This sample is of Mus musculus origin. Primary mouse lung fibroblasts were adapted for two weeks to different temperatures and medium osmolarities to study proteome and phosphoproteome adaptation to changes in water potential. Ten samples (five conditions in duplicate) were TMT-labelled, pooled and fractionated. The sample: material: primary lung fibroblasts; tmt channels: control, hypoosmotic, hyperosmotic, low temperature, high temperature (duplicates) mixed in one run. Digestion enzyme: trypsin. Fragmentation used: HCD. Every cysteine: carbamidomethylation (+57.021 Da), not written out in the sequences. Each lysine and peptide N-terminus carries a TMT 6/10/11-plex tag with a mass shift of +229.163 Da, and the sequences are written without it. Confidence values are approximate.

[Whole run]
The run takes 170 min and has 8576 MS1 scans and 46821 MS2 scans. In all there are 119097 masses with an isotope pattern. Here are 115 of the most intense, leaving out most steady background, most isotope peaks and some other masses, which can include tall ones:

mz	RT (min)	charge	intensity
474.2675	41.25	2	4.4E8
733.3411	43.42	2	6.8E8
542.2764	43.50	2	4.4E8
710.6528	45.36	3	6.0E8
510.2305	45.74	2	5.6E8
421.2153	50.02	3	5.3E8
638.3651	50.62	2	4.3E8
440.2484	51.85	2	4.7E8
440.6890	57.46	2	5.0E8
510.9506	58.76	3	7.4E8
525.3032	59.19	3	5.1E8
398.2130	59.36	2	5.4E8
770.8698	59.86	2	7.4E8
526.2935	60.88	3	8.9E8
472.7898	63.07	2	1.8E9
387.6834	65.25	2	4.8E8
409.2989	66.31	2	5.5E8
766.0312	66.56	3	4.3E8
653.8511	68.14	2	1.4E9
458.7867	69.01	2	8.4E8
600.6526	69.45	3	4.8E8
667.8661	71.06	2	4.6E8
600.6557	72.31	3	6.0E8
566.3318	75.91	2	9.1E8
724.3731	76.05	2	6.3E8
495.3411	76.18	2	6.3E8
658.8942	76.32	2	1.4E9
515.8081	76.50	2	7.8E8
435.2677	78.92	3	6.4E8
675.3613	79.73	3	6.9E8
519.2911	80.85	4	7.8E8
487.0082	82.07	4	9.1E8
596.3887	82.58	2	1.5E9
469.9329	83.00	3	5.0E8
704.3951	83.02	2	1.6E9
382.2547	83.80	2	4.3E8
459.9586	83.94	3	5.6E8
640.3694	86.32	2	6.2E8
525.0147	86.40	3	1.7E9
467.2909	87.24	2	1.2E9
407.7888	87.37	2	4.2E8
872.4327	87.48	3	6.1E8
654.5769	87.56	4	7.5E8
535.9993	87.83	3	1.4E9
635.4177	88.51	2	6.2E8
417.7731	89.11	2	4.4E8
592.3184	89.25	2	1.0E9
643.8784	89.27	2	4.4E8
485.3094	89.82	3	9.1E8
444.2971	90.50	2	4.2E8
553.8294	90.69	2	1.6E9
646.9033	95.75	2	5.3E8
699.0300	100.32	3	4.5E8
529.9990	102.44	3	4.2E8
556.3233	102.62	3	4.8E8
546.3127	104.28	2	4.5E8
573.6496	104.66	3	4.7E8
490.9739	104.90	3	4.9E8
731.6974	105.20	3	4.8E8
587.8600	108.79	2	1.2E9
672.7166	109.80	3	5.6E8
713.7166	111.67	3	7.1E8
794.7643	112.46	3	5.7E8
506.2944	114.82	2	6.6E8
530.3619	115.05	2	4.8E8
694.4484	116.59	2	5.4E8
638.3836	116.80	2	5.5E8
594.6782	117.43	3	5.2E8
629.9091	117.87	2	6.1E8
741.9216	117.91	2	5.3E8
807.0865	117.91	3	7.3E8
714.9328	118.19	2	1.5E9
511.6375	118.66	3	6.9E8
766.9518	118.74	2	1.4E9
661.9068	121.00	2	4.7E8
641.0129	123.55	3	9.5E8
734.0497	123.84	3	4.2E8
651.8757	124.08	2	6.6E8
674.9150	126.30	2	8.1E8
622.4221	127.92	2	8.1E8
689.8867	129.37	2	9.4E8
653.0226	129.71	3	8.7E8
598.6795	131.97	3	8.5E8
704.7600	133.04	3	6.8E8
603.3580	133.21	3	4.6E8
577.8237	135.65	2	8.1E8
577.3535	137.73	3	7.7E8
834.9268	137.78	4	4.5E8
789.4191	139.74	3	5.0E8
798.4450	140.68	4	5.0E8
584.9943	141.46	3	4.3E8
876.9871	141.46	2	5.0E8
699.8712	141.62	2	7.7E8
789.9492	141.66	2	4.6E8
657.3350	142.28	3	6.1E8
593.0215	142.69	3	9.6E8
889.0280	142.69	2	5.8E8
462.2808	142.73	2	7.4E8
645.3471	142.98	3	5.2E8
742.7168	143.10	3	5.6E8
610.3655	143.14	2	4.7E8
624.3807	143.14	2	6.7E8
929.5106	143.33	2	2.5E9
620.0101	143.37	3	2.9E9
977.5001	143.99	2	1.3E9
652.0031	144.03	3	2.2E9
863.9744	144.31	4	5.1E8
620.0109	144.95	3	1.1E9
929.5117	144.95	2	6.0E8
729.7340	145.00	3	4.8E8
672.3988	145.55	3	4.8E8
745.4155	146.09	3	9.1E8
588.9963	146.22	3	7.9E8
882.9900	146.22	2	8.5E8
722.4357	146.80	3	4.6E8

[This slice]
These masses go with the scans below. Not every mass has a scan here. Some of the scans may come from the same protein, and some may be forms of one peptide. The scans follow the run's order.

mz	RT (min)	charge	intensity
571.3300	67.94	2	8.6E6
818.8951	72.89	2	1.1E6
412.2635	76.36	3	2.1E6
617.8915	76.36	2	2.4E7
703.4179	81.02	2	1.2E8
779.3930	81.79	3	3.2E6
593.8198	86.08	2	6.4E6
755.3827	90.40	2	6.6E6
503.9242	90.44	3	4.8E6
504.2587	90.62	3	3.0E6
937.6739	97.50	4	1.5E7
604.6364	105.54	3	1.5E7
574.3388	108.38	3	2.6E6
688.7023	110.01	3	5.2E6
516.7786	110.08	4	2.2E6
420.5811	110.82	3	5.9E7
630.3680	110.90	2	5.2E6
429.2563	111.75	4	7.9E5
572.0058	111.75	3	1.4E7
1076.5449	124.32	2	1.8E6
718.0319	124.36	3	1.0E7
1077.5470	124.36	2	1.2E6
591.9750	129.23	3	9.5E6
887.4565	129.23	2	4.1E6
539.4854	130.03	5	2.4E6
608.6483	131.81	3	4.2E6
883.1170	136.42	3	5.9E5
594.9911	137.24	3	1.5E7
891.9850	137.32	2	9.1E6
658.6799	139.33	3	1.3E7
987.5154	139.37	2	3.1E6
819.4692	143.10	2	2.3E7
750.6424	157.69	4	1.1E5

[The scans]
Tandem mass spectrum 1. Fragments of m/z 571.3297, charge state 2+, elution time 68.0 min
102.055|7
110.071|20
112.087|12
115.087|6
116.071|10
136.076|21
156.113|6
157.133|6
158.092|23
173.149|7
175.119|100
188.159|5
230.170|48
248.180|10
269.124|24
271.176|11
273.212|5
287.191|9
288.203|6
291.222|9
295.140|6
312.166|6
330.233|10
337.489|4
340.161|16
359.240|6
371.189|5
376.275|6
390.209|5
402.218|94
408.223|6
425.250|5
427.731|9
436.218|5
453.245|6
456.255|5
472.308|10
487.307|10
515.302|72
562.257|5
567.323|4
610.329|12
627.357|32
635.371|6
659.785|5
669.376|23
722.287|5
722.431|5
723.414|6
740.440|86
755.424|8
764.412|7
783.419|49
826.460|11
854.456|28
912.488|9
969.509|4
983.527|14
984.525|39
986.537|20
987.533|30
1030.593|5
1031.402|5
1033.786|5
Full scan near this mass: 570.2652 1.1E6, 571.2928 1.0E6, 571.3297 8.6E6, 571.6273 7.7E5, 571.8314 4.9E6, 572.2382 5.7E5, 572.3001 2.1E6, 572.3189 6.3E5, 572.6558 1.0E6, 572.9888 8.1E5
Ion assignments:
y1+ 175.119
y2+ 288.203
y3+ 359.240
y6+ 627.357
y7+ 740.440
b1+ 287.191
b2+ 402.218
b3+ 515.302
b5+ 669.376
b6+ 783.419
b7+ 854.456
y1-NH3+ 158.092
y2-NH3+ 271.176
y4-NH3+ 456.255
y6-NH3+ 610.329
y7-NH3+ 723.414
a3+ 487.307
a6+ 755.424
a7+ 826.460
internal PGN 269.124
internal PGNA 340.161
internal PGNAL 453.245
imm. R-NH3 112.087
whole tag 230.170
Proposed peptide: GDLPGNALR
Probability: 0.99
Other possibilities: none in contention
From: Protein O-mannosyl-transferase TMEM260 (Tmem260, Q8BMD6)

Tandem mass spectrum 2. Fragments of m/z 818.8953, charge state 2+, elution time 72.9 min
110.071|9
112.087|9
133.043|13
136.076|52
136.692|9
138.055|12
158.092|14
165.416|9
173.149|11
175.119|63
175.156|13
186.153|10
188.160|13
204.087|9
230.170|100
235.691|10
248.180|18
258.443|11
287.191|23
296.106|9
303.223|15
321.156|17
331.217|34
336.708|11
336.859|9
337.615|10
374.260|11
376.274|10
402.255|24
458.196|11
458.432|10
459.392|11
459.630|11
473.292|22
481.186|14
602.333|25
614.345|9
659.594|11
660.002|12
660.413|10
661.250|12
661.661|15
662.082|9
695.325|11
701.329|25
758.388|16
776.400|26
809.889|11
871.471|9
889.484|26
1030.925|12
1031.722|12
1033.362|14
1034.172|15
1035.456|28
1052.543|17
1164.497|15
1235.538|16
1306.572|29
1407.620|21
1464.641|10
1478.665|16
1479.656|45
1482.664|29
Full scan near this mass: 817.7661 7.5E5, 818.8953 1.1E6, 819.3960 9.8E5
Ion assignments:
y1+ 175.119
y8+ 1035.456
y9+ 1164.497
y10+ 1235.538
y11+ 1306.572
b1+ 331.217
b2+ 402.255
b3+ 473.292
b4+ 602.333
b6+ 776.400
b7+ 889.484
b8+ 1052.543
y1-NH3+ 158.092
y2-NH3+ 321.156
y3-NH3+ 481.186
b6-H2O+ 758.388
b7-H2O+ 871.471
a1+ 303.223
a2+ 374.260
parent-H2O++ 809.889
imm. R-NH3 112.087
imm. C(cam) 133.043
imm. Y 136.076
whole tag 230.170
Proposed peptide: TAAESSLYSCYR
Probability: 0.99
Other possibilities: none in contention
From: Ganglioside-induced differentiation-associated protein 2 (Gdap2, Q9DBL2)

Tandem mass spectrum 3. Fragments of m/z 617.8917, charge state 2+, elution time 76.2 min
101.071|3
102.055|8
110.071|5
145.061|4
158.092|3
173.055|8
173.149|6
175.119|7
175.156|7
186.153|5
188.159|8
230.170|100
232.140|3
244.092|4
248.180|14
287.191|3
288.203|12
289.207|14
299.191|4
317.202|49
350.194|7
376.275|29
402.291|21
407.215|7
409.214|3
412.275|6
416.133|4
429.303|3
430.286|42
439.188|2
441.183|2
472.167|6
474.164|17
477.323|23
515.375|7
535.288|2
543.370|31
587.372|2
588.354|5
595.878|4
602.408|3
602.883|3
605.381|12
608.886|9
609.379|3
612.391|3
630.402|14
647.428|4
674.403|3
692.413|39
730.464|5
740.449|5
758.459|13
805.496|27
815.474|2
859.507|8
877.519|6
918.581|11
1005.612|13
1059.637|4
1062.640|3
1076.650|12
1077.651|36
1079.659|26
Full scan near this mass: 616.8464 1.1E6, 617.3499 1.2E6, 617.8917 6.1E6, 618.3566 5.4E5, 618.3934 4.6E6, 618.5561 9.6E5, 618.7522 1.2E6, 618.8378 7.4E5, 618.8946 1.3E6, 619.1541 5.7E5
Ion assignments:
y1+ 376.275
y2+ 477.323
y3+ 605.381
y4+ 692.413
y5+ 805.496
y6+ 918.581
b1+ 317.202
b2+ 430.286
b3+ 543.370
b4+ 630.402
b5+ 758.459
b6+ 859.507
y3-H2O+ 587.372
y3-NH3+ 588.354
y4-H2O+ 674.403
b2-H2O+ 412.275
b4-H2O+ 612.391
b5-H2O+ 740.449
a1+ 289.207
a2+ 402.291
a3+ 515.375
a4+ 602.408
a5+ 730.464
parent-H2O++ 608.886
parent-NH3++ 609.379
imm. Q 101.071
whole tag 230.170
Proposed peptide: SILSQTK
Probability: 0.99
Other possibilities: none in contention
From: Tyrosine-protein phosphatase non-receptor type 13 (Ptpn13, Q64512)

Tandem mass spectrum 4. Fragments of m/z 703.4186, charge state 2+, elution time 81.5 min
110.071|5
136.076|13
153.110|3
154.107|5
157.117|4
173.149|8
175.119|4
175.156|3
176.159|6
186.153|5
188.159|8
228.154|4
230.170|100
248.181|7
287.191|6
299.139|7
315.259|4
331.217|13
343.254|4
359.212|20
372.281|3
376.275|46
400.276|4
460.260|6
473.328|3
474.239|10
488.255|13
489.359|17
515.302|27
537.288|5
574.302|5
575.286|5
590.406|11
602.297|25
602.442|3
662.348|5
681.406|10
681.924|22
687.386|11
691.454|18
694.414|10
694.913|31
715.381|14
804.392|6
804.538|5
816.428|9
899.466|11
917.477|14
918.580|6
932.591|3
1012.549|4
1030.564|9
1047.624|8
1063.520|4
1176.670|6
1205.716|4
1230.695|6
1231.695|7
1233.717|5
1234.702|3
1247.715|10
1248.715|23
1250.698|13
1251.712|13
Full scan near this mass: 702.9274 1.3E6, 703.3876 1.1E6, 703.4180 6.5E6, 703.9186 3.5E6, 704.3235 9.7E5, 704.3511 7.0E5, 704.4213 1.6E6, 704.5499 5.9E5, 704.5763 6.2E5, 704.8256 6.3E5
Ion assignments:
y1+ 376.275
y2+ 489.359
y3+ 590.406
y4+ 691.454
y5+ 804.538
y6+ 918.580
y7+ 1047.624
b1+ 359.212
b2+ 488.255
b3+ 602.297
b4+ 715.381
b5+ 816.428
b6+ 917.477
b7+ 1030.564
b6-H2O+ 899.466
b7-H2O+ 1012.549
a1+ 331.217
a2+ 460.260
a3+ 574.302
a4+ 687.386
parent-H2O++ 694.414
whole tag 230.170
Proposed peptide: EENITTLK
Probability: 0.99
Other possibilities: none in contention
From: Tyrosine-protein phosphatase non-receptor type 13 (Ptpn13, Q64512)

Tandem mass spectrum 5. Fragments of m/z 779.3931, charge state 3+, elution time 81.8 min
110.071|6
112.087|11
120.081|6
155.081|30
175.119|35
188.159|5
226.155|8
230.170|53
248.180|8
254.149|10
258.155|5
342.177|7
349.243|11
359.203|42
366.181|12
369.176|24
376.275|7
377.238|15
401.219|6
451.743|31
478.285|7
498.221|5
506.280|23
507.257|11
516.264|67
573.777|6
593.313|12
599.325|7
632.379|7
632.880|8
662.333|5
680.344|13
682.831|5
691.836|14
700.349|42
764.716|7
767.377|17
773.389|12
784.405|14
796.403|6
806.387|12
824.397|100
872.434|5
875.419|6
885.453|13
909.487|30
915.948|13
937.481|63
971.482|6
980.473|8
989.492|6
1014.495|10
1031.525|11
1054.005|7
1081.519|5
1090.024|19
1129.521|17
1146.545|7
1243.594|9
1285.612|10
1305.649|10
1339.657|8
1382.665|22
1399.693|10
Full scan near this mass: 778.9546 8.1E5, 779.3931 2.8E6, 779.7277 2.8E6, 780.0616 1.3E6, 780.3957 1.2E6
Ion assignments:
y1+ 175.119
y3+ 359.203
y4++ 258.155
y7++ 401.219
y8++ 451.743
y9+ 1031.525
y9++ 516.264
y10+ 1146.545
y10++ 573.777
y13+ 1399.693
y13++ 700.349
y17++ 872.434
y18++ 915.948
y19++ 980.473
b1+ 377.238
b2+ 506.280
b3+ 593.313
b4+ 680.344
b5+ 767.377
b6+ 824.397
b7+ 937.481
b11+ 1305.649
b17++ 989.492
y3-NH3+ 342.177
y5-NH3+ 599.325
y7-NH3+ 784.405
y8-NH3+ 885.453
y9-NH3+ 1014.495
y9-H2O++ 507.257
y10-NH3+ 1129.521
y12-NH3+ 1285.612
y13-NH3+ 1382.665
y13-NH3++ 691.836
b4-H2O+ 662.333
b6-H2O+ 806.387
a1+ 349.243
a2+ 478.285
a6+ 796.403
a7+ 909.487
parent-H2O+++ 773.389
internal PG 155.081
internal PGV 254.149
internal PGVD 369.176
internal PGVDE 498.221
imm. R-NH3 112.087
imm. F 120.081
whole tag 230.170
Proposed peptide: FESSSGLPGVDETGQTRPSR
Probability: 0.99
Other possibilities: none in contention
From: Tyrosine-protein phosphatase non-receptor type 13 (Ptpn13, Q64512)

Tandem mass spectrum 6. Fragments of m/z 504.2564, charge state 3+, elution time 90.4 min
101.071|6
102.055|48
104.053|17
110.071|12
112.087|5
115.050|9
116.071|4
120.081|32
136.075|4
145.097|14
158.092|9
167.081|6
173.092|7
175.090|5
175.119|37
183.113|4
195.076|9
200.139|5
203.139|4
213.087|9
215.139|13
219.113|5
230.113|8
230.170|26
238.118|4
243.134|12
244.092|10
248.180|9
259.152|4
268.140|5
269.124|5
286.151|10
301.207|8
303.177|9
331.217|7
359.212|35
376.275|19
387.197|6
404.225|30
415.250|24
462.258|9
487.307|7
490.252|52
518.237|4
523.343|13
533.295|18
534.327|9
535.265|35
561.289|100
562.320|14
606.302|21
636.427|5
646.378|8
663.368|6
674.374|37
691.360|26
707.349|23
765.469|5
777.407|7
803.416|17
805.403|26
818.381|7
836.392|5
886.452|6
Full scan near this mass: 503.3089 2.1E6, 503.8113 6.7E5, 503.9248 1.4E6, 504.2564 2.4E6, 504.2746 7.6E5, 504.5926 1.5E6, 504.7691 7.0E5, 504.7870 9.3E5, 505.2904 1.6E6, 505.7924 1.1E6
Ion assignments:
y1+ 175.119
y2+ 303.177
y3+ 404.225
y4+ 535.265
y5+ 606.302
y6+ 707.349
y7+ 836.392
b1+ 359.212
b2+ 490.252
b3+ 561.289
b4+ 674.374
b5+ 803.416
y1-NH3+ 158.092
y2-NH3+ 286.151
y3-NH3+ 387.197
y4-NH3+ 518.237
y7-H2O+ 818.381
b6-H2O+ 886.452
a1+ 331.217
a2+ 462.258
a3+ 533.295
a4+ 646.378
internal TA-CO 145.097
internal TA 173.092
internal LE-CO 215.139
internal TQ 230.113
internal LE 243.134
imm. Q 101.071
imm. E 102.055
imm. M 104.053
imm. R-NH3 112.087
whole tag 230.170
Proposed peptide: EMALETAMTQR selected as M+1
Probability: 0.99
Other possibilities: none in contention
From: Tyrosine-protein phosphatase non-receptor type 13 (Ptpn13, Q64512)

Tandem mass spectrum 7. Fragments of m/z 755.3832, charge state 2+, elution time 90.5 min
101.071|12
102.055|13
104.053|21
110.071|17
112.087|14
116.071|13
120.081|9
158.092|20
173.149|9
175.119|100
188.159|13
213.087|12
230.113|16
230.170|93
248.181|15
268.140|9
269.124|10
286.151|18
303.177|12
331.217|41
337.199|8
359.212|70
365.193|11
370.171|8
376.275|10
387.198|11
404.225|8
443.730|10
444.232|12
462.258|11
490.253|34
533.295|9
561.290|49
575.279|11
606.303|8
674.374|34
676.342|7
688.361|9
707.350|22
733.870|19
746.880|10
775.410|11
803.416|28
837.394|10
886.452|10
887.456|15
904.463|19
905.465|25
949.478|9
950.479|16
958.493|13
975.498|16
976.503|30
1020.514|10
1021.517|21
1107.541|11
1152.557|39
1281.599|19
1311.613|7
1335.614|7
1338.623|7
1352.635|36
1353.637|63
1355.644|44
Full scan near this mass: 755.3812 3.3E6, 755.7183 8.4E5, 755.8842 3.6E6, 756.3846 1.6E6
Ion assignments:
y1+ 175.119
y2+ 303.177
y3+ 404.225
y5+ 606.303
y6+ 707.350
y8+ 949.478
y9+ 1020.514
b1+ 359.212
b2+ 490.253
b3+ 561.290
b4+ 674.374
b5+ 803.416
b6+ 904.463
b7+ 975.498
y1-NH3+ 158.092
y2-NH3+ 286.151
y3-NH3+ 387.198
b6-H2O+ 886.452
a1+ 331.217
a2+ 462.258
a3+ 533.295
internal TQ 230.113
imm. Q 101.071
imm. E 102.055
imm. M 104.053
imm. R-NH3 112.087
whole tag 230.170
Proposed peptide: EMALETAMTQR
Probability: 0.99
Other possibilities: none in contention
From: Tyrosine-protein phosphatase non-receptor type 13 (Ptpn13, Q64512)

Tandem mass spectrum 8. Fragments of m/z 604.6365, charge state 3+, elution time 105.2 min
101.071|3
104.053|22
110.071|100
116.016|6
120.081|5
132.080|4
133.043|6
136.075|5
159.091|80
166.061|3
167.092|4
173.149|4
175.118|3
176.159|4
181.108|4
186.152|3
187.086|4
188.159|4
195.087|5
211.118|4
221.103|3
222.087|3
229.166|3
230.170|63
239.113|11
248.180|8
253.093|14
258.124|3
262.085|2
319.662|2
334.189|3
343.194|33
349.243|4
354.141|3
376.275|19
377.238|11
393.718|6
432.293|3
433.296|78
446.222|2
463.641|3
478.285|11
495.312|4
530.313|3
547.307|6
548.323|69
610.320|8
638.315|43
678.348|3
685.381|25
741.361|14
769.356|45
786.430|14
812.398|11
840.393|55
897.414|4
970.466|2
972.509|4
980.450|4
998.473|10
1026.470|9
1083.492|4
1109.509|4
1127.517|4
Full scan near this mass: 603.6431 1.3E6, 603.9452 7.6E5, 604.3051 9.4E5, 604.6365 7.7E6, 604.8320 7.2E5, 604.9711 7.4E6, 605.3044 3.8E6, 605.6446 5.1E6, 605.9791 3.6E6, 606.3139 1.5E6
Ion assignments:
y1+ 376.275
y2+ 433.296
y3+ 548.323
y4+ 685.381
y4++ 343.194
y5+ 786.430
y5++ 393.718
y6+ 972.509
b1+ 377.238
b2+ 478.285
b3+ 638.315
b4+ 769.356
b5+ 840.393
b6+ 1026.470
b7+ 1127.517
y3-H2O+ 530.313
y4-H2O++ 334.189
b7-H2O+ 1109.509
a1+ 349.243
a3+ 610.320
a4+ 741.361
a5+ 812.398
a6+ 998.473
internal TH-CO 211.118
internal TH-H2O 221.103
internal TH 239.113
internal HD 253.093
internal AW 258.124
internal TC 262.085
internal THD 354.141
imm. M 104.053
imm. H 110.071
imm. F 120.081
imm. C(cam) 133.043
imm. W 159.091
whole tag 230.170
Proposed peptide: FTCMAWTHDGK
Probability: 0.99
Other possibilities: none in contention
From: Prolyl endopeptidase (Prep, Q9QUR6)

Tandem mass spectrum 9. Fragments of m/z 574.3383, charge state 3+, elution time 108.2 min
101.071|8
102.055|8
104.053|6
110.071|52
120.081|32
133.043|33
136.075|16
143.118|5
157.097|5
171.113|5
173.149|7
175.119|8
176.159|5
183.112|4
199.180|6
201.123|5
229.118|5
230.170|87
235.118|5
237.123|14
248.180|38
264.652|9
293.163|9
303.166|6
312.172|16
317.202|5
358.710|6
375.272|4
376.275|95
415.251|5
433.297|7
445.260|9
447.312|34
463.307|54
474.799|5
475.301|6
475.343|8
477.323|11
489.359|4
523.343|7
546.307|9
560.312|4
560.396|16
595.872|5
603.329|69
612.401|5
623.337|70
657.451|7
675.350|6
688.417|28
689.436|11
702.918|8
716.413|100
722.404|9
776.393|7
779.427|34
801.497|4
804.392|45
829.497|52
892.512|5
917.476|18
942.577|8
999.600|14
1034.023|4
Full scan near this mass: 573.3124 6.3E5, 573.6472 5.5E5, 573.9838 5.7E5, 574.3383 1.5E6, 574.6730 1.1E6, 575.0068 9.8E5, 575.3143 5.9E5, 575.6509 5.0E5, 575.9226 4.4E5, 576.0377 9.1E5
Ion assignments:
y1+ 376.275
y2+ 463.307
y3+ 623.337
y3++ 312.172
y4+ 722.404
y5+ 779.427
y6+ 892.512
b1+ 317.202
b2+ 445.260
b3+ 546.307
b4+ 603.329
b5+ 716.413
b6+ 829.497
b7+ 942.577
b8+ 999.600
y3-H2O++ 303.166
a5+ 688.417
a6+ 801.497
internal GI-CO 143.118
internal GV 157.097
internal GI 171.113
imm. Q 101.071
imm. C(cam) 133.043
whole tag 230.170
Proposed peptide: SQTGILLGVCSK
Probability: 0.99
Other possibilities: none in contention
From: Tyrosine-protein phosphatase non-receptor type 13 (Ptpn13, Q64512)

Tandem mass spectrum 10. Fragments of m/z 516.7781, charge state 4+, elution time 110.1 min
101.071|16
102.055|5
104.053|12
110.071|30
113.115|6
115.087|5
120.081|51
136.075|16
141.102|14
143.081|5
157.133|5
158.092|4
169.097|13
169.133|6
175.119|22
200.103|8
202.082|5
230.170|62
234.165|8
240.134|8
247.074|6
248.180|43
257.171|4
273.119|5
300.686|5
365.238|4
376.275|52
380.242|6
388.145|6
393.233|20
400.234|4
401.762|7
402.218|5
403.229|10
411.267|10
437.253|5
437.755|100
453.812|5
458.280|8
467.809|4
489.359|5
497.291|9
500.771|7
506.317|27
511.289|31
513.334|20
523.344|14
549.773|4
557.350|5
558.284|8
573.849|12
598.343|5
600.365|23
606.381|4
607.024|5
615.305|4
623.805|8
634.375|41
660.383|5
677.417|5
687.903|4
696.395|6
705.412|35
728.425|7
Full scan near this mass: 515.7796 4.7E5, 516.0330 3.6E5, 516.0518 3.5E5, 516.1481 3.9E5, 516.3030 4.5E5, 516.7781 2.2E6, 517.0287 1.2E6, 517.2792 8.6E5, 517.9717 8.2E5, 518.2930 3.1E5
Ion assignments:
y1+ 376.275
y2+ 513.334
y2++ 257.171
y3+ 600.365
y3++ 300.686
y4+ 728.425
y5++ 400.234
y7++ 500.771
y8++ 558.284
y9++ 623.805
b1+ 393.233
b2+ 506.317
b3+ 634.375
b4+ 705.412
y8-NH3++ 549.773
a1+ 365.238
a3+ 606.381
a4+ 677.417
internal SNA 273.119
internal DSNA 388.145
imm. Q 101.071
imm. M 104.053
imm. H 110.071
imm. Y 136.075
whole tag 230.170
Proposed peptide: YLQAIMDSNAQSHK
Probability: 0.99
Other possibilities: none in contention
From: Phosphatidylinositol-3,5-bisphosphate 3-phosphatase MTMR2 (Mtmr2, Q9Z2D1)

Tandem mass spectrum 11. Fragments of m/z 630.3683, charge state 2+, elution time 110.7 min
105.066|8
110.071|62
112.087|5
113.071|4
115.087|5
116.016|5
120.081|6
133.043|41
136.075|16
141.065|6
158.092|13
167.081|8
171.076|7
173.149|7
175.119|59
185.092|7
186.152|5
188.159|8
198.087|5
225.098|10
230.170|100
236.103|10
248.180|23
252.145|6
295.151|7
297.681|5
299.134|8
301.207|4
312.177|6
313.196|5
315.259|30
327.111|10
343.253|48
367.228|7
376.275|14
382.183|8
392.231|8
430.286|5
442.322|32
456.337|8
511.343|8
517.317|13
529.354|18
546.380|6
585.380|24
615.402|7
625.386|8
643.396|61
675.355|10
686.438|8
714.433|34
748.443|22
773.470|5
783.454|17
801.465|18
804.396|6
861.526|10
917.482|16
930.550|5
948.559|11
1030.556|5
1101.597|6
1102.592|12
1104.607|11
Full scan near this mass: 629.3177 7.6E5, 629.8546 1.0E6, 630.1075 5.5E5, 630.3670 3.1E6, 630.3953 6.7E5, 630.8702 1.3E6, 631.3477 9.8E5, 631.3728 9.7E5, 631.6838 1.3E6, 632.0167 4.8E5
Ion assignments:
y1+ 175.119
y2+ 312.177
y5+ 675.355
y6+ 804.396
y7+ 917.482
b1+ 343.253
b2+ 456.337
b3+ 585.380
b4+ 748.443
b5+ 861.526
b6+ 948.559
y1-NH3+ 158.092
y2-NH3+ 295.151
y3-NH3+ 382.183
b6-H2O+ 930.550
a1+ 315.259
imm. H 110.071
imm. R-NH3 112.087
imm. Y 136.075
whole tag 230.170
Proposed peptide: ILEYISHR
Probability: 0.99
Other possibilities: none in contention
From: Endoribonuclease LACTB2 (Lactb2, Q99KR3)

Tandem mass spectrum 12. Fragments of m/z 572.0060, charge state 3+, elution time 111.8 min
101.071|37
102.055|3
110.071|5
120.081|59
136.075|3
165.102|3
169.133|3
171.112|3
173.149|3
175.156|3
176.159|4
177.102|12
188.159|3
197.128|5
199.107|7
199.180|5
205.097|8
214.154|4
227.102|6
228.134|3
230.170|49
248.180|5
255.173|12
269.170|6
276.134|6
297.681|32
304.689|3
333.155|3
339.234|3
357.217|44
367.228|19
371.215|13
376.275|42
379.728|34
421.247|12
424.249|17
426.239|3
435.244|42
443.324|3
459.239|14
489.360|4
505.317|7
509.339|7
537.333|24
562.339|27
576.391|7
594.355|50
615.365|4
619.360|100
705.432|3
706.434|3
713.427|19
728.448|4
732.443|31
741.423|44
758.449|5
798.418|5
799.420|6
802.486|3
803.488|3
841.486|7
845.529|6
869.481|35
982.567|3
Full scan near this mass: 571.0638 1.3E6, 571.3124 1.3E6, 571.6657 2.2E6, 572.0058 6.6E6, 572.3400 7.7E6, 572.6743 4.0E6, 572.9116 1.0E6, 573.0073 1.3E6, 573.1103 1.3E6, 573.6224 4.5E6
Ion assignments:
y1+ 376.275
y2+ 505.317
y3+ 562.339
y4+ 619.360
y5+ 732.443
y6+ 845.529
b1+ 367.228
b2+ 424.249
b3+ 537.333
b3++ 269.170
b4+ 594.355
b4++ 297.681
b5+ 741.423
b5++ 371.215
b6+ 869.481
b6++ 435.244
b7+ 982.567
b6-H2O++ 426.239
a1+ 339.234
a3+ 509.339
a5+ 713.427
a6+ 841.486
internal GL 171.112
internal GF-CO 177.102
internal GF 205.097
internal GLG 228.134
internal FQ 276.134
internal GFQ 333.155
imm. Q 101.071
imm. E 102.055
imm. H 110.071
imm. F 120.081
whole tag 230.170
Proposed peptide: HGLGFQIIGGEK
Probability: 0.99
Other possibilities: none in contention
From: Tyrosine-protein phosphatase non-receptor type 13 (Ptpn13, Q64512)

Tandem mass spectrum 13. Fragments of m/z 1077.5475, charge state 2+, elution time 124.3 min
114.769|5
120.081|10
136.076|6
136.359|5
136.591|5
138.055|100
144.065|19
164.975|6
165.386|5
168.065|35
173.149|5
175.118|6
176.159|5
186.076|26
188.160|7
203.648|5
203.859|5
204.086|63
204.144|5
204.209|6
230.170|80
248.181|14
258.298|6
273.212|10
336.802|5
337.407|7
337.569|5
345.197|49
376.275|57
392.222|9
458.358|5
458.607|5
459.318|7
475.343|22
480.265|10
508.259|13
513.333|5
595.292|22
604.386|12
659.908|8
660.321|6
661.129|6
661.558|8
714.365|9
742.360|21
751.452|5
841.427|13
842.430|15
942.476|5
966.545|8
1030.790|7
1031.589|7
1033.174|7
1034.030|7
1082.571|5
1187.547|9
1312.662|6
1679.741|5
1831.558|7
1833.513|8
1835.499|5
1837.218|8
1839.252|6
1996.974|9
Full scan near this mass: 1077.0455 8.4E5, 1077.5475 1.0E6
Ion assignments:
y1+ 376.275
y2+ 475.343
y3+ 604.386
y4+ 751.452
y6+ 966.545
b1+ 345.197
b2+ 508.259
b3+ 595.292
b4+ 742.360
b5+ 841.427
b6+ 942.476
a2+ 480.265
a4+ 714.365
imm. F 120.081
imm. Y 136.076
whole tag 230.170
b5+ isotope 842.430
Proposed peptide: DYSFVTEDNTFEVK selected as M+2
Probability: 0.99
Other possibilities: none in contention
From: Tyrosine-protein phosphatase non-receptor type 13 (Ptpn13, Q64512)

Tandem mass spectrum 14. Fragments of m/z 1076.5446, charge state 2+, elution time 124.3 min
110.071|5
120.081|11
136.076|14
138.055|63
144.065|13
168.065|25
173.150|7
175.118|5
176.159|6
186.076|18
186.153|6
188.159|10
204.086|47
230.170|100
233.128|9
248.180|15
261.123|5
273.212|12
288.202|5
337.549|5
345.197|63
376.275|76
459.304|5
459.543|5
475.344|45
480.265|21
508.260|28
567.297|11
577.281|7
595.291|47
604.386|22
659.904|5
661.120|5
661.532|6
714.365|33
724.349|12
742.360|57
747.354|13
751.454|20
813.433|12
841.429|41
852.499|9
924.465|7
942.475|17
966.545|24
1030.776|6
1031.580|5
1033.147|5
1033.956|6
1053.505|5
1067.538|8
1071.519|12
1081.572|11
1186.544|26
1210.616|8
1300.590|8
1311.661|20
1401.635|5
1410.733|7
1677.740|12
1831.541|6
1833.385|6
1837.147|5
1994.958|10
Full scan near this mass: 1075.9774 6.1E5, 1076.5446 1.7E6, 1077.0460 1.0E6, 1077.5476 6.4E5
Ion assignments:
y1+ 376.275
y2+ 475.344
y3+ 604.386
y4+ 751.454
y5+ 852.499
y6+ 966.545
y7+ 1081.572
y8+ 1210.616
y9+ 1311.661
y10+ 1410.733
b1+ 345.197
b2+ 508.260
b3+ 595.291
b4+ 742.360
b5+ 841.429
b6+ 942.475
b7+ 1071.519
b8+ 1186.544
b9+ 1300.590
b10+ 1401.635
b12+ 1677.740
b3-H2O+ 577.281
b4-H2O+ 724.349
b6-H2O+ 924.465
b7-H2O+ 1053.505
a2+ 480.265
a3+ 567.297
a4+ 714.365
a5+ 813.433
parent-H2O++ 1067.538
imm. F 120.081
imm. Y 136.076
whole tag 230.170
Proposed peptide: DYSFVTEDNTFEVK
Probability: 0.99
Other possibilities: none in contention
From: Tyrosine-protein phosphatase non-receptor type 13 (Ptpn13, Q64512)

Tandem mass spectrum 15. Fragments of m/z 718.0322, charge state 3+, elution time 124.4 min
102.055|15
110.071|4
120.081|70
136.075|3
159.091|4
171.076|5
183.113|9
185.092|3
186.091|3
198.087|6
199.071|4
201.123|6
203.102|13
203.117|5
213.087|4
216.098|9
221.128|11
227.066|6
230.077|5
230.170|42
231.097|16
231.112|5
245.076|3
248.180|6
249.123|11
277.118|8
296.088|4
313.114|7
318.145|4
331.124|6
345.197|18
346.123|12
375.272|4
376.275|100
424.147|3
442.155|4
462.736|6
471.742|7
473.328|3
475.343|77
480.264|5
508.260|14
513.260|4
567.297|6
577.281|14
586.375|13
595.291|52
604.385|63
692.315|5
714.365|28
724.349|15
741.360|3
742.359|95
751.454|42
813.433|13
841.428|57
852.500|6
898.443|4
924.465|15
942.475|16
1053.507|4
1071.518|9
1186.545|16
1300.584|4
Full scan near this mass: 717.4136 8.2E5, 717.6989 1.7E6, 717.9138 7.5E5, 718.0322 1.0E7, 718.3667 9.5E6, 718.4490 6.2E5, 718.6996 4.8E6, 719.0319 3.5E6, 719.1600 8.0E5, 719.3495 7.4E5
Same neutral mass as scan 14, at another charge and at about the same time. The peaks in common include that scan's b7+, b8+, b9+, y1+, y2+, y3+, y4+ and y5+.
Ion assignments:
y1+ 376.275
y2+ 475.343
y3+ 604.385
y4+ 751.454
y5+ 852.500
b1+ 345.197
b2+ 508.260
b3+ 595.291
b4+ 742.359
b5+ 841.428
b6+ 942.475
b7+ 1071.518
b8+ 1186.545
b9+ 1300.584
y3-H2O+ 586.375
b3-H2O+ 577.281
b4-H2O+ 724.349
b6-H2O+ 924.465
b7-H2O+ 1053.507
a2+ 480.264
a3+ 567.297
a4+ 714.365
a5+ 813.433
internal VT-H2O 183.113
internal NT-H2O 198.087
internal VT 201.123
internal TE-CO 203.102
internal TE-H2O 213.087
internal NT 216.098
internal TF-CO 221.128
internal ED-H2O 227.066
internal DN 230.077
internal TE 231.097
internal TF-H2O 231.112
internal ED 245.076
internal TF 249.123
internal FE 277.118
internal DNT-H2O 313.114
internal DNT 331.124
internal TED 346.123
imm. E 102.055
imm. F 120.081
imm. Y 136.075
whole tag 230.170
Proposed peptide: DYSFVTEDNTFEVK
Probability: 0.99
Other possibilities: none in contention
From: Tyrosine-protein phosphatase non-receptor type 13 (Ptpn13, Q64512)

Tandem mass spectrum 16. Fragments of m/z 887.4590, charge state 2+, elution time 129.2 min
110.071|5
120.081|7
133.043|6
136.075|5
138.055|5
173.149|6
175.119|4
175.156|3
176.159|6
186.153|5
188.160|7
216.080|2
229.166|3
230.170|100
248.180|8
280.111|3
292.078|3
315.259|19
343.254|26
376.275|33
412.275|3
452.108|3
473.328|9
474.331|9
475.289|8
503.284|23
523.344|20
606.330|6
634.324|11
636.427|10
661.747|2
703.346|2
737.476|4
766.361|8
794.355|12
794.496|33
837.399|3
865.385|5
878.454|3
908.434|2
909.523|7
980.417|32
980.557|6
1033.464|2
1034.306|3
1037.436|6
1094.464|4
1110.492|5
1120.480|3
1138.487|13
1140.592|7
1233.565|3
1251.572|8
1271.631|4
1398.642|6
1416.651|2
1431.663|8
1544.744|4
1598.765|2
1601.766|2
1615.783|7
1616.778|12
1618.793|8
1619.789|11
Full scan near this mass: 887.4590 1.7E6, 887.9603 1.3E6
Ion assignments:
y1+ 376.275
y2+ 523.344
y3+ 636.427
y4+ 737.476
y5+ 794.496
y6+ 909.523
y7+ 980.557
y8+ 1140.592
y9+ 1271.631
y10+ 1431.663
b1+ 343.254
b2+ 503.284
b3+ 634.324
b4+ 794.355
b5+ 865.385
b6+ 980.417
b7+ 1037.436
b8+ 1138.487
b9+ 1251.572
b10+ 1398.642
b8-H2O+ 1120.480
b9-H2O+ 1233.565
a1+ 315.259
a2+ 475.289
a3+ 606.330
a4+ 766.361
a5+ 837.399
a8+ 1110.492
parent-H2O++ 878.454
internal CM 292.078
internal CMC 452.108
imm. F 120.081
imm. C(cam) 133.043
whole tag 230.170
Proposed peptide: LCMCADGTLFK
Probability: 0.99
Other possibilities: none in contention
From: Beta-sarcoglycan (Sgcb, P82349)

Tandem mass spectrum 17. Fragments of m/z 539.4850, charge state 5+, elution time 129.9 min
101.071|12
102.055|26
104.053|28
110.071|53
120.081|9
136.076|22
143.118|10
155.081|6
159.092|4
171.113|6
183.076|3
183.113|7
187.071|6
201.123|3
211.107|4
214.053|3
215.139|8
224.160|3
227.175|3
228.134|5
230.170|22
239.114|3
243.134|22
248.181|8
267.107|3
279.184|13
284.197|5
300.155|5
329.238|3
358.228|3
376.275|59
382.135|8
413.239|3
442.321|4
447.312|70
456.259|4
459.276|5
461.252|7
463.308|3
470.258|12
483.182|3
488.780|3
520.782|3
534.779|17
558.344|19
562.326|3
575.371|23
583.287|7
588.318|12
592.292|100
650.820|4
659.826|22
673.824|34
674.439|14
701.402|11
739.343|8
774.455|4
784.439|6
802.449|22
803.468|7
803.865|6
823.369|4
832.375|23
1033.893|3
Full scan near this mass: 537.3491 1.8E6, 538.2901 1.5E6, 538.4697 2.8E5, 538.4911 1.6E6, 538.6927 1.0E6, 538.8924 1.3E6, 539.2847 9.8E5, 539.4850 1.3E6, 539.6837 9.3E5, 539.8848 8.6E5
Ion assignments:
y1+ 376.275
y2+ 447.312
y2++ 224.160
y3+ 575.371
y4+ 674.439
b2+ 358.228
b3+ 459.276
b4+ 588.318
b5+ 701.402
b6+ 802.449
b7++ 470.258
b8++ 534.779
b9++ 592.292
b10++ 673.824
b11++ 739.343
b12++ 803.865
b13++ 832.375
y3-NH3+ 558.344
b6-H2O+ 784.439
b7-H2O++ 461.252
b9-H2O++ 583.287
b13-H2O++ 823.369
a6+ 774.455
internal GI-CO 143.118
internal GI 171.113
internal EG 187.071
internal LT 215.139
internal IL 227.175
internal VQ 228.134
internal TH 239.114
internal EL 243.134
internal HE 267.107
internal GIL 284.197
internal EGI 300.155
internal HED 382.135
internal EGIL 413.239
internal THED 483.182
imm. Q 101.071
imm. E 102.055
imm. M 104.053
imm. H 110.071
imm. Y 136.076
whole tag 230.170
Proposed peptide: GATELTHEDYMEGILEVQAK selected as M+1
Probability: 0.99
Other possibilities: none in contention
From: 26S proteasome regulatory subunit 6A (Psmc3, O88685)

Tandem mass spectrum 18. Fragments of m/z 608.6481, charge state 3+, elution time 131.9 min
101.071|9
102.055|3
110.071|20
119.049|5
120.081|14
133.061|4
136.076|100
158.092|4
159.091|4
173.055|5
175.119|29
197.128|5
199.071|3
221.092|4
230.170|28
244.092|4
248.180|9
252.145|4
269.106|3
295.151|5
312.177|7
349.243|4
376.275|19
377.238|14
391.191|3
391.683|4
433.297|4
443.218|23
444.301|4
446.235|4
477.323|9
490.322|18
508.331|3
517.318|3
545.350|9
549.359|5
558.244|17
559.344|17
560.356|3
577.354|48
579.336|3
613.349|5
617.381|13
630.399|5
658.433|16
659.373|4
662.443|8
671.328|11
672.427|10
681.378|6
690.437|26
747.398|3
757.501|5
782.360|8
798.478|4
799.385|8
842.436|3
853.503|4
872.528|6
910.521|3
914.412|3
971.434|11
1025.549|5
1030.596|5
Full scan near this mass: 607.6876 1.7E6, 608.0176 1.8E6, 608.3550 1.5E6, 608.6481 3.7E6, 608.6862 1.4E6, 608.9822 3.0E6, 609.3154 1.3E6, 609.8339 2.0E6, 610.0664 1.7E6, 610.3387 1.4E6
Ion assignments:
y1+ 175.119
y2+ 312.177
y3+ 443.218
y4+ 558.244
y5+ 671.328
y6+ 799.385
y7+ 914.412
y8+ 971.434
b1+ 377.238
b2+ 490.322
b3+ 577.354
b4+ 690.437
b5+ 853.503
b6+ 910.521
b7+ 1025.549
y1-NH3+ 158.092
y2-NH3+ 295.151
y6-NH3+ 782.360
y6-H2O++ 391.191
y6-NH3++ 391.683
b3-H2O+ 559.344
b4-H2O+ 672.427
a1+ 349.243
a3+ 549.359
a4+ 662.443
internal GD 173.055
internal YG 221.092
internal DQ 244.092
internal MH 269.106
imm. Q 101.071
imm. H 110.071
imm. F 120.081
imm. Y 136.076
whole tag 230.170
Proposed peptide: FLSLYGDQLDMHR
Probability: 0.99
Other possibilities: none in contention
From: Isochorismatase domain-containing protein 1 (Isoc1, Q91V64)

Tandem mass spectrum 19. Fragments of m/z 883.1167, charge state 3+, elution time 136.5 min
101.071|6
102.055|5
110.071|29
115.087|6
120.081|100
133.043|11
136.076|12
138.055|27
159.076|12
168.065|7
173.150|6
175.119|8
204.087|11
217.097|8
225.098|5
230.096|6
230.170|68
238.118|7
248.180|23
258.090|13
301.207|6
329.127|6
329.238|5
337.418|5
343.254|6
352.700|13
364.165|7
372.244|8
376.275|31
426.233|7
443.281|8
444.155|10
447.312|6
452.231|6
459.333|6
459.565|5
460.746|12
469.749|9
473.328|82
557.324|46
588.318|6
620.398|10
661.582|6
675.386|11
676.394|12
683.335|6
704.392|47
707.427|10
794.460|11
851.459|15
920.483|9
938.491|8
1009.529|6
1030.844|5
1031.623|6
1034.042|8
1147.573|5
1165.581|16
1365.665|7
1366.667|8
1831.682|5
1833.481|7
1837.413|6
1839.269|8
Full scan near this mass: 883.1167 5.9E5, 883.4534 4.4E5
Ion assignments: no assignments
Proposed peptide: unknown

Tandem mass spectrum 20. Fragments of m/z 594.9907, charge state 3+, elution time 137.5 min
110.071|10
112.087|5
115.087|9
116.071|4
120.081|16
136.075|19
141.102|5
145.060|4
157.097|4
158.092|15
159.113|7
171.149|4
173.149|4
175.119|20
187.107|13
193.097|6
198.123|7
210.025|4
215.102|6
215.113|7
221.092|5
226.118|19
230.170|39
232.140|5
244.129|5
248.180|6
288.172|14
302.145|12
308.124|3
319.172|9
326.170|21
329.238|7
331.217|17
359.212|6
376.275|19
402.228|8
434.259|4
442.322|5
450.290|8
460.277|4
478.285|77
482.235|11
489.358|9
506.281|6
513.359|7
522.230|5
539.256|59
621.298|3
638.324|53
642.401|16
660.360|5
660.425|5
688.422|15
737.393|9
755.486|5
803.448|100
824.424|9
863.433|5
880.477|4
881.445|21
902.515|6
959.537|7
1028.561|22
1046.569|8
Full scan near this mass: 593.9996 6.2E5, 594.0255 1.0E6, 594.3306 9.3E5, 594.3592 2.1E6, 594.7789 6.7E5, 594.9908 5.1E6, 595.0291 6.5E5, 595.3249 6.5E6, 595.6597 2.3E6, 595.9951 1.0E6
Ion assignments:
y1+ 175.119
y2+ 232.140
y3+ 319.172
y4+ 482.235
y5+ 539.256
y6+ 638.324
y7+ 737.393
y8+ 824.424
y9+ 881.445
b1+ 331.217
b2+ 478.285
b4+ 688.422
b5+ 803.448
b6+ 902.515
b7+ 959.537
b8+ 1046.569
y1-NH3+ 158.092
y2-NH3+ 215.113
y3-NH3+ 302.145
y5-NH3+ 522.230
y6-NH3+ 621.298
y9-H2O+ 863.433
b2-H2O+ 460.277
b8-H2O+ 1028.561
a2+ 450.290
a4+ 660.425
internal GS 145.060
internal VG 157.097
internal SV-CO 159.113
internal SV 187.107
internal GY-CO 193.097
internal DV 215.102
internal GY 221.092
internal VGS-H2O 226.118
internal VGS 244.129
internal GYS 308.124
internal PLD 326.170
imm. R-NH3 112.087
imm. F 120.081
imm. Y 136.075
whole tag 230.170
Proposed peptide: TFPLDVGSVVGYSGR
Probability: 0.99
Other possibilities: none in contention
From: Prolyl endopeptidase (Prep, Q9QUR6)

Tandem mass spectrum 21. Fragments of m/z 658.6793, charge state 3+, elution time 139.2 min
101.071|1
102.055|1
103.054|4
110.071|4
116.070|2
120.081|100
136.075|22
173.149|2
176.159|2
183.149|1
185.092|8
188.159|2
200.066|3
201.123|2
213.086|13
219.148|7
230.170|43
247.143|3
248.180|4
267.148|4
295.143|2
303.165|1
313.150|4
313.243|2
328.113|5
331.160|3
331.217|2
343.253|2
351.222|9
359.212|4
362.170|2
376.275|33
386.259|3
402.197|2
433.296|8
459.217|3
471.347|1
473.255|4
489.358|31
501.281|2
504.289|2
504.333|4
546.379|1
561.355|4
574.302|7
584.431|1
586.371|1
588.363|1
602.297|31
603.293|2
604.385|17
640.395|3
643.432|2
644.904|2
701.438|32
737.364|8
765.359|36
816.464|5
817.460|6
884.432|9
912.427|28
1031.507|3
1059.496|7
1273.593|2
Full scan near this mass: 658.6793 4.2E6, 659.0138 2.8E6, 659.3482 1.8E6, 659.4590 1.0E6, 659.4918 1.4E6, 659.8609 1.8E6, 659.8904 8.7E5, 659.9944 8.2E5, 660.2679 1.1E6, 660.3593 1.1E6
Ion assignments:
y1+ 376.275
y2+ 489.358
y3+ 604.385
y4+ 701.438
y4++ 351.222
y5+ 816.464
b1+ 359.212
b2+ 473.255
b3+ 602.297
b4+ 765.359
b5+ 912.427
b6+ 1059.496
b8+ 1273.593
y2-H2O+ 471.347
y3-H2O+ 586.371
a1+ 331.217
a3+ 574.302
a4+ 737.364
a5+ 884.432
a6+ 1031.507
internal DP-CO 185.092
internal DP 213.086
internal FV-CO 219.148
internal FV 247.143
internal FF-CO 267.148
internal FF 295.143
internal DPD 328.113
internal FVD 362.170
imm. E 102.055
imm. F 120.081
imm. Y 136.075
whole tag 230.170
Proposed peptide: ENEYFFVDPDLK
Probability: 0.99
Other possibilities: none in contention
From: Tyrosine-protein phosphatase non-receptor type 13 (Ptpn13, Q64512)

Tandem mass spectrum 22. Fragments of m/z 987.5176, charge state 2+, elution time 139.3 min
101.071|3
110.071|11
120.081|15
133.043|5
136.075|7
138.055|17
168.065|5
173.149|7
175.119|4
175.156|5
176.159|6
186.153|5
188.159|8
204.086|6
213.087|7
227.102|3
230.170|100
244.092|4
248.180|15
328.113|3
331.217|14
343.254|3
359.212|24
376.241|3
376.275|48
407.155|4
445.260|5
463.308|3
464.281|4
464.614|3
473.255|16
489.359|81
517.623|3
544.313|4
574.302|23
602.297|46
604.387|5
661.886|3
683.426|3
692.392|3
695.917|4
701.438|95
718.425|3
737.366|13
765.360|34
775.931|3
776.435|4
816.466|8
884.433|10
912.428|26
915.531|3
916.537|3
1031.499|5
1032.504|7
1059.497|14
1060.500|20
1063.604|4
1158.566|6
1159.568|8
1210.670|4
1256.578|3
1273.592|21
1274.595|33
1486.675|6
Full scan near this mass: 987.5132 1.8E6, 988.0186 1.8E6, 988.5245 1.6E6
Same neutral mass as scan 21, in a different charge state and at about the same time. Recurring here: scan 21's b5+, b6+, b8+, y1+, y2+, y3+, y4+ and y5+.
Ion assignments:
y1+ 376.275
y2+ 489.359
y3+ 604.387
y4+ 701.438
y5+ 816.466
y6+ 915.531
b1+ 359.212
b2+ 473.255
b3+ 602.297
b4+ 765.360
b5+ 912.428
b6+ 1059.497
b7+ 1158.566
b8+ 1273.592
y4-H2O+ 683.426
a1+ 331.217
a2+ 445.260
a3+ 574.302
a4+ 737.366
a5+ 884.433
a6+ 1031.499
internal DP 213.087
internal NE 244.092
internal DPD 328.113
internal NEY 407.155
imm. F 120.081
imm. Y 136.075
whole tag 230.170
y6+ isotope 916.537
b7+ isotope 1159.568
Proposed peptide: ENEYFFVDPDLK
Probability: 0.99
Other possibilities: none in contention
From: Tyrosine-protein phosphatase non-receptor type 13 (Ptpn13, Q64512)

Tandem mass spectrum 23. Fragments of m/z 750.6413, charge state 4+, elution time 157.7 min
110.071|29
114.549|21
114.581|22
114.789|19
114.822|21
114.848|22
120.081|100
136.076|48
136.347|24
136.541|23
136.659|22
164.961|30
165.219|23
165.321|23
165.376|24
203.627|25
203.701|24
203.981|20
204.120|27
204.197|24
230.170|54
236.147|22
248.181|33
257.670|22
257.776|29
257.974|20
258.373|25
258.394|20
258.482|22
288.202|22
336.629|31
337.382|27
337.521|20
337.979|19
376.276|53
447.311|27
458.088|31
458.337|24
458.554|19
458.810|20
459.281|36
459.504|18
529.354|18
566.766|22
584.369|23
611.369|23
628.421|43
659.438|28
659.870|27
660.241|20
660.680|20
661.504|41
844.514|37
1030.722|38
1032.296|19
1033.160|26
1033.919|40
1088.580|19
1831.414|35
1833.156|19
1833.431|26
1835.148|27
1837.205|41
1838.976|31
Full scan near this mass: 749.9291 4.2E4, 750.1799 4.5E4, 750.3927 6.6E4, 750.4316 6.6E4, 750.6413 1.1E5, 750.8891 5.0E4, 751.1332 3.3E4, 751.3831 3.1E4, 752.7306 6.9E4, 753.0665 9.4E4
Ion assignments: no assignments
Proposed peptide: not identified

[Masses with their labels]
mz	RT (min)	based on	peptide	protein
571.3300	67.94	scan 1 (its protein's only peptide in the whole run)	GDLPGNALR	Tmem260 (rests on one peptide)
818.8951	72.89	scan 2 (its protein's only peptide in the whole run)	TAAESSLYSCYR	Gdap2 (rests on one peptide)
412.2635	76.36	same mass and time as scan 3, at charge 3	SILSQTK	Ptpn13
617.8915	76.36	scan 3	SILSQTK	Ptpn13
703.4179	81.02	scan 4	EENITTLK	Ptpn13
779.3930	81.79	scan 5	FESSSGLPGVDETGQTRPSR	Ptpn13
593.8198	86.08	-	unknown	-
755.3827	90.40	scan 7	EMALETAMTQR	Ptpn13
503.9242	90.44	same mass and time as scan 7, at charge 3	EMALETAMTQR	Ptpn13
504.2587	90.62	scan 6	EMALETAMTQR selected as M+1	Ptpn13
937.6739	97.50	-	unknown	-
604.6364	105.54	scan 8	FTCMAWTHDGK	Prep
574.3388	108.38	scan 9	SQTGILLGVCSK	Ptpn13
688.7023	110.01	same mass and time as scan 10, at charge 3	YLQAIMDSNAQSHK	Mtmr2
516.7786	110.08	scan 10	YLQAIMDSNAQSHK	Mtmr2
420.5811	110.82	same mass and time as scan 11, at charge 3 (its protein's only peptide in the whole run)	ILEYISHR	Lactb2 (rests on one peptide)
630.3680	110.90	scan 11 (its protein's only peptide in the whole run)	ILEYISHR	Lactb2 (rests on one peptide)
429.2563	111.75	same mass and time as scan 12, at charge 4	HGLGFQIIGGEK	Ptpn13
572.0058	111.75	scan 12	HGLGFQIIGGEK	Ptpn13
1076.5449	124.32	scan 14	DYSFVTEDNTFEVK	Ptpn13
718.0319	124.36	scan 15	DYSFVTEDNTFEVK	Ptpn13
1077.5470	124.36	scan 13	DYSFVTEDNTFEVK selected as M+2	Ptpn13
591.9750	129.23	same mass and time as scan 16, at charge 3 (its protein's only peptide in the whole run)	LCMCADGTLFK	Sgcb (rests on one peptide)
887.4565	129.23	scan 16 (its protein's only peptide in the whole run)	LCMCADGTLFK	Sgcb (rests on one peptide)
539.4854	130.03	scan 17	GATELTHEDYMEGILEVQAK selected as M+1	Psmc3
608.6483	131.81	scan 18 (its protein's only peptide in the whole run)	FLSLYGDQLDMHR	Isoc1 (rests on one peptide)
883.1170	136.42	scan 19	unknown	-
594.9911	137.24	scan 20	TFPLDVGSVVGYSGR	Prep
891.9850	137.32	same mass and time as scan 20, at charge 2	TFPLDVGSVVGYSGR	Prep
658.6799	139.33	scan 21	ENEYFFVDPDLK	Ptpn13
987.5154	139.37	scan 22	ENEYFFVDPDLK	Ptpn13
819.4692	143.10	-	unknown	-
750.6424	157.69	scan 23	unknown	-

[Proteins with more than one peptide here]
- Scans 3, 4, 5, 6, 7, 9, 12, 13, 14, 15, 21 and 22: 8 peptides of Tyrosine-protein phosphatase non-receptor type 13 (Ptpn13, Q64512). These scans cover residues 435-454, 514-524, 550-556, 613-624, 782-793, 1093-1104, 1480-1493 and 1740-1747 of its 2453 residues.
- Scans 8 and 20: 2 peptides of Prolyl endopeptidase (Prep, Q9QUR6). These scans cover residues 173-183 and 374-388 of its 710 residues.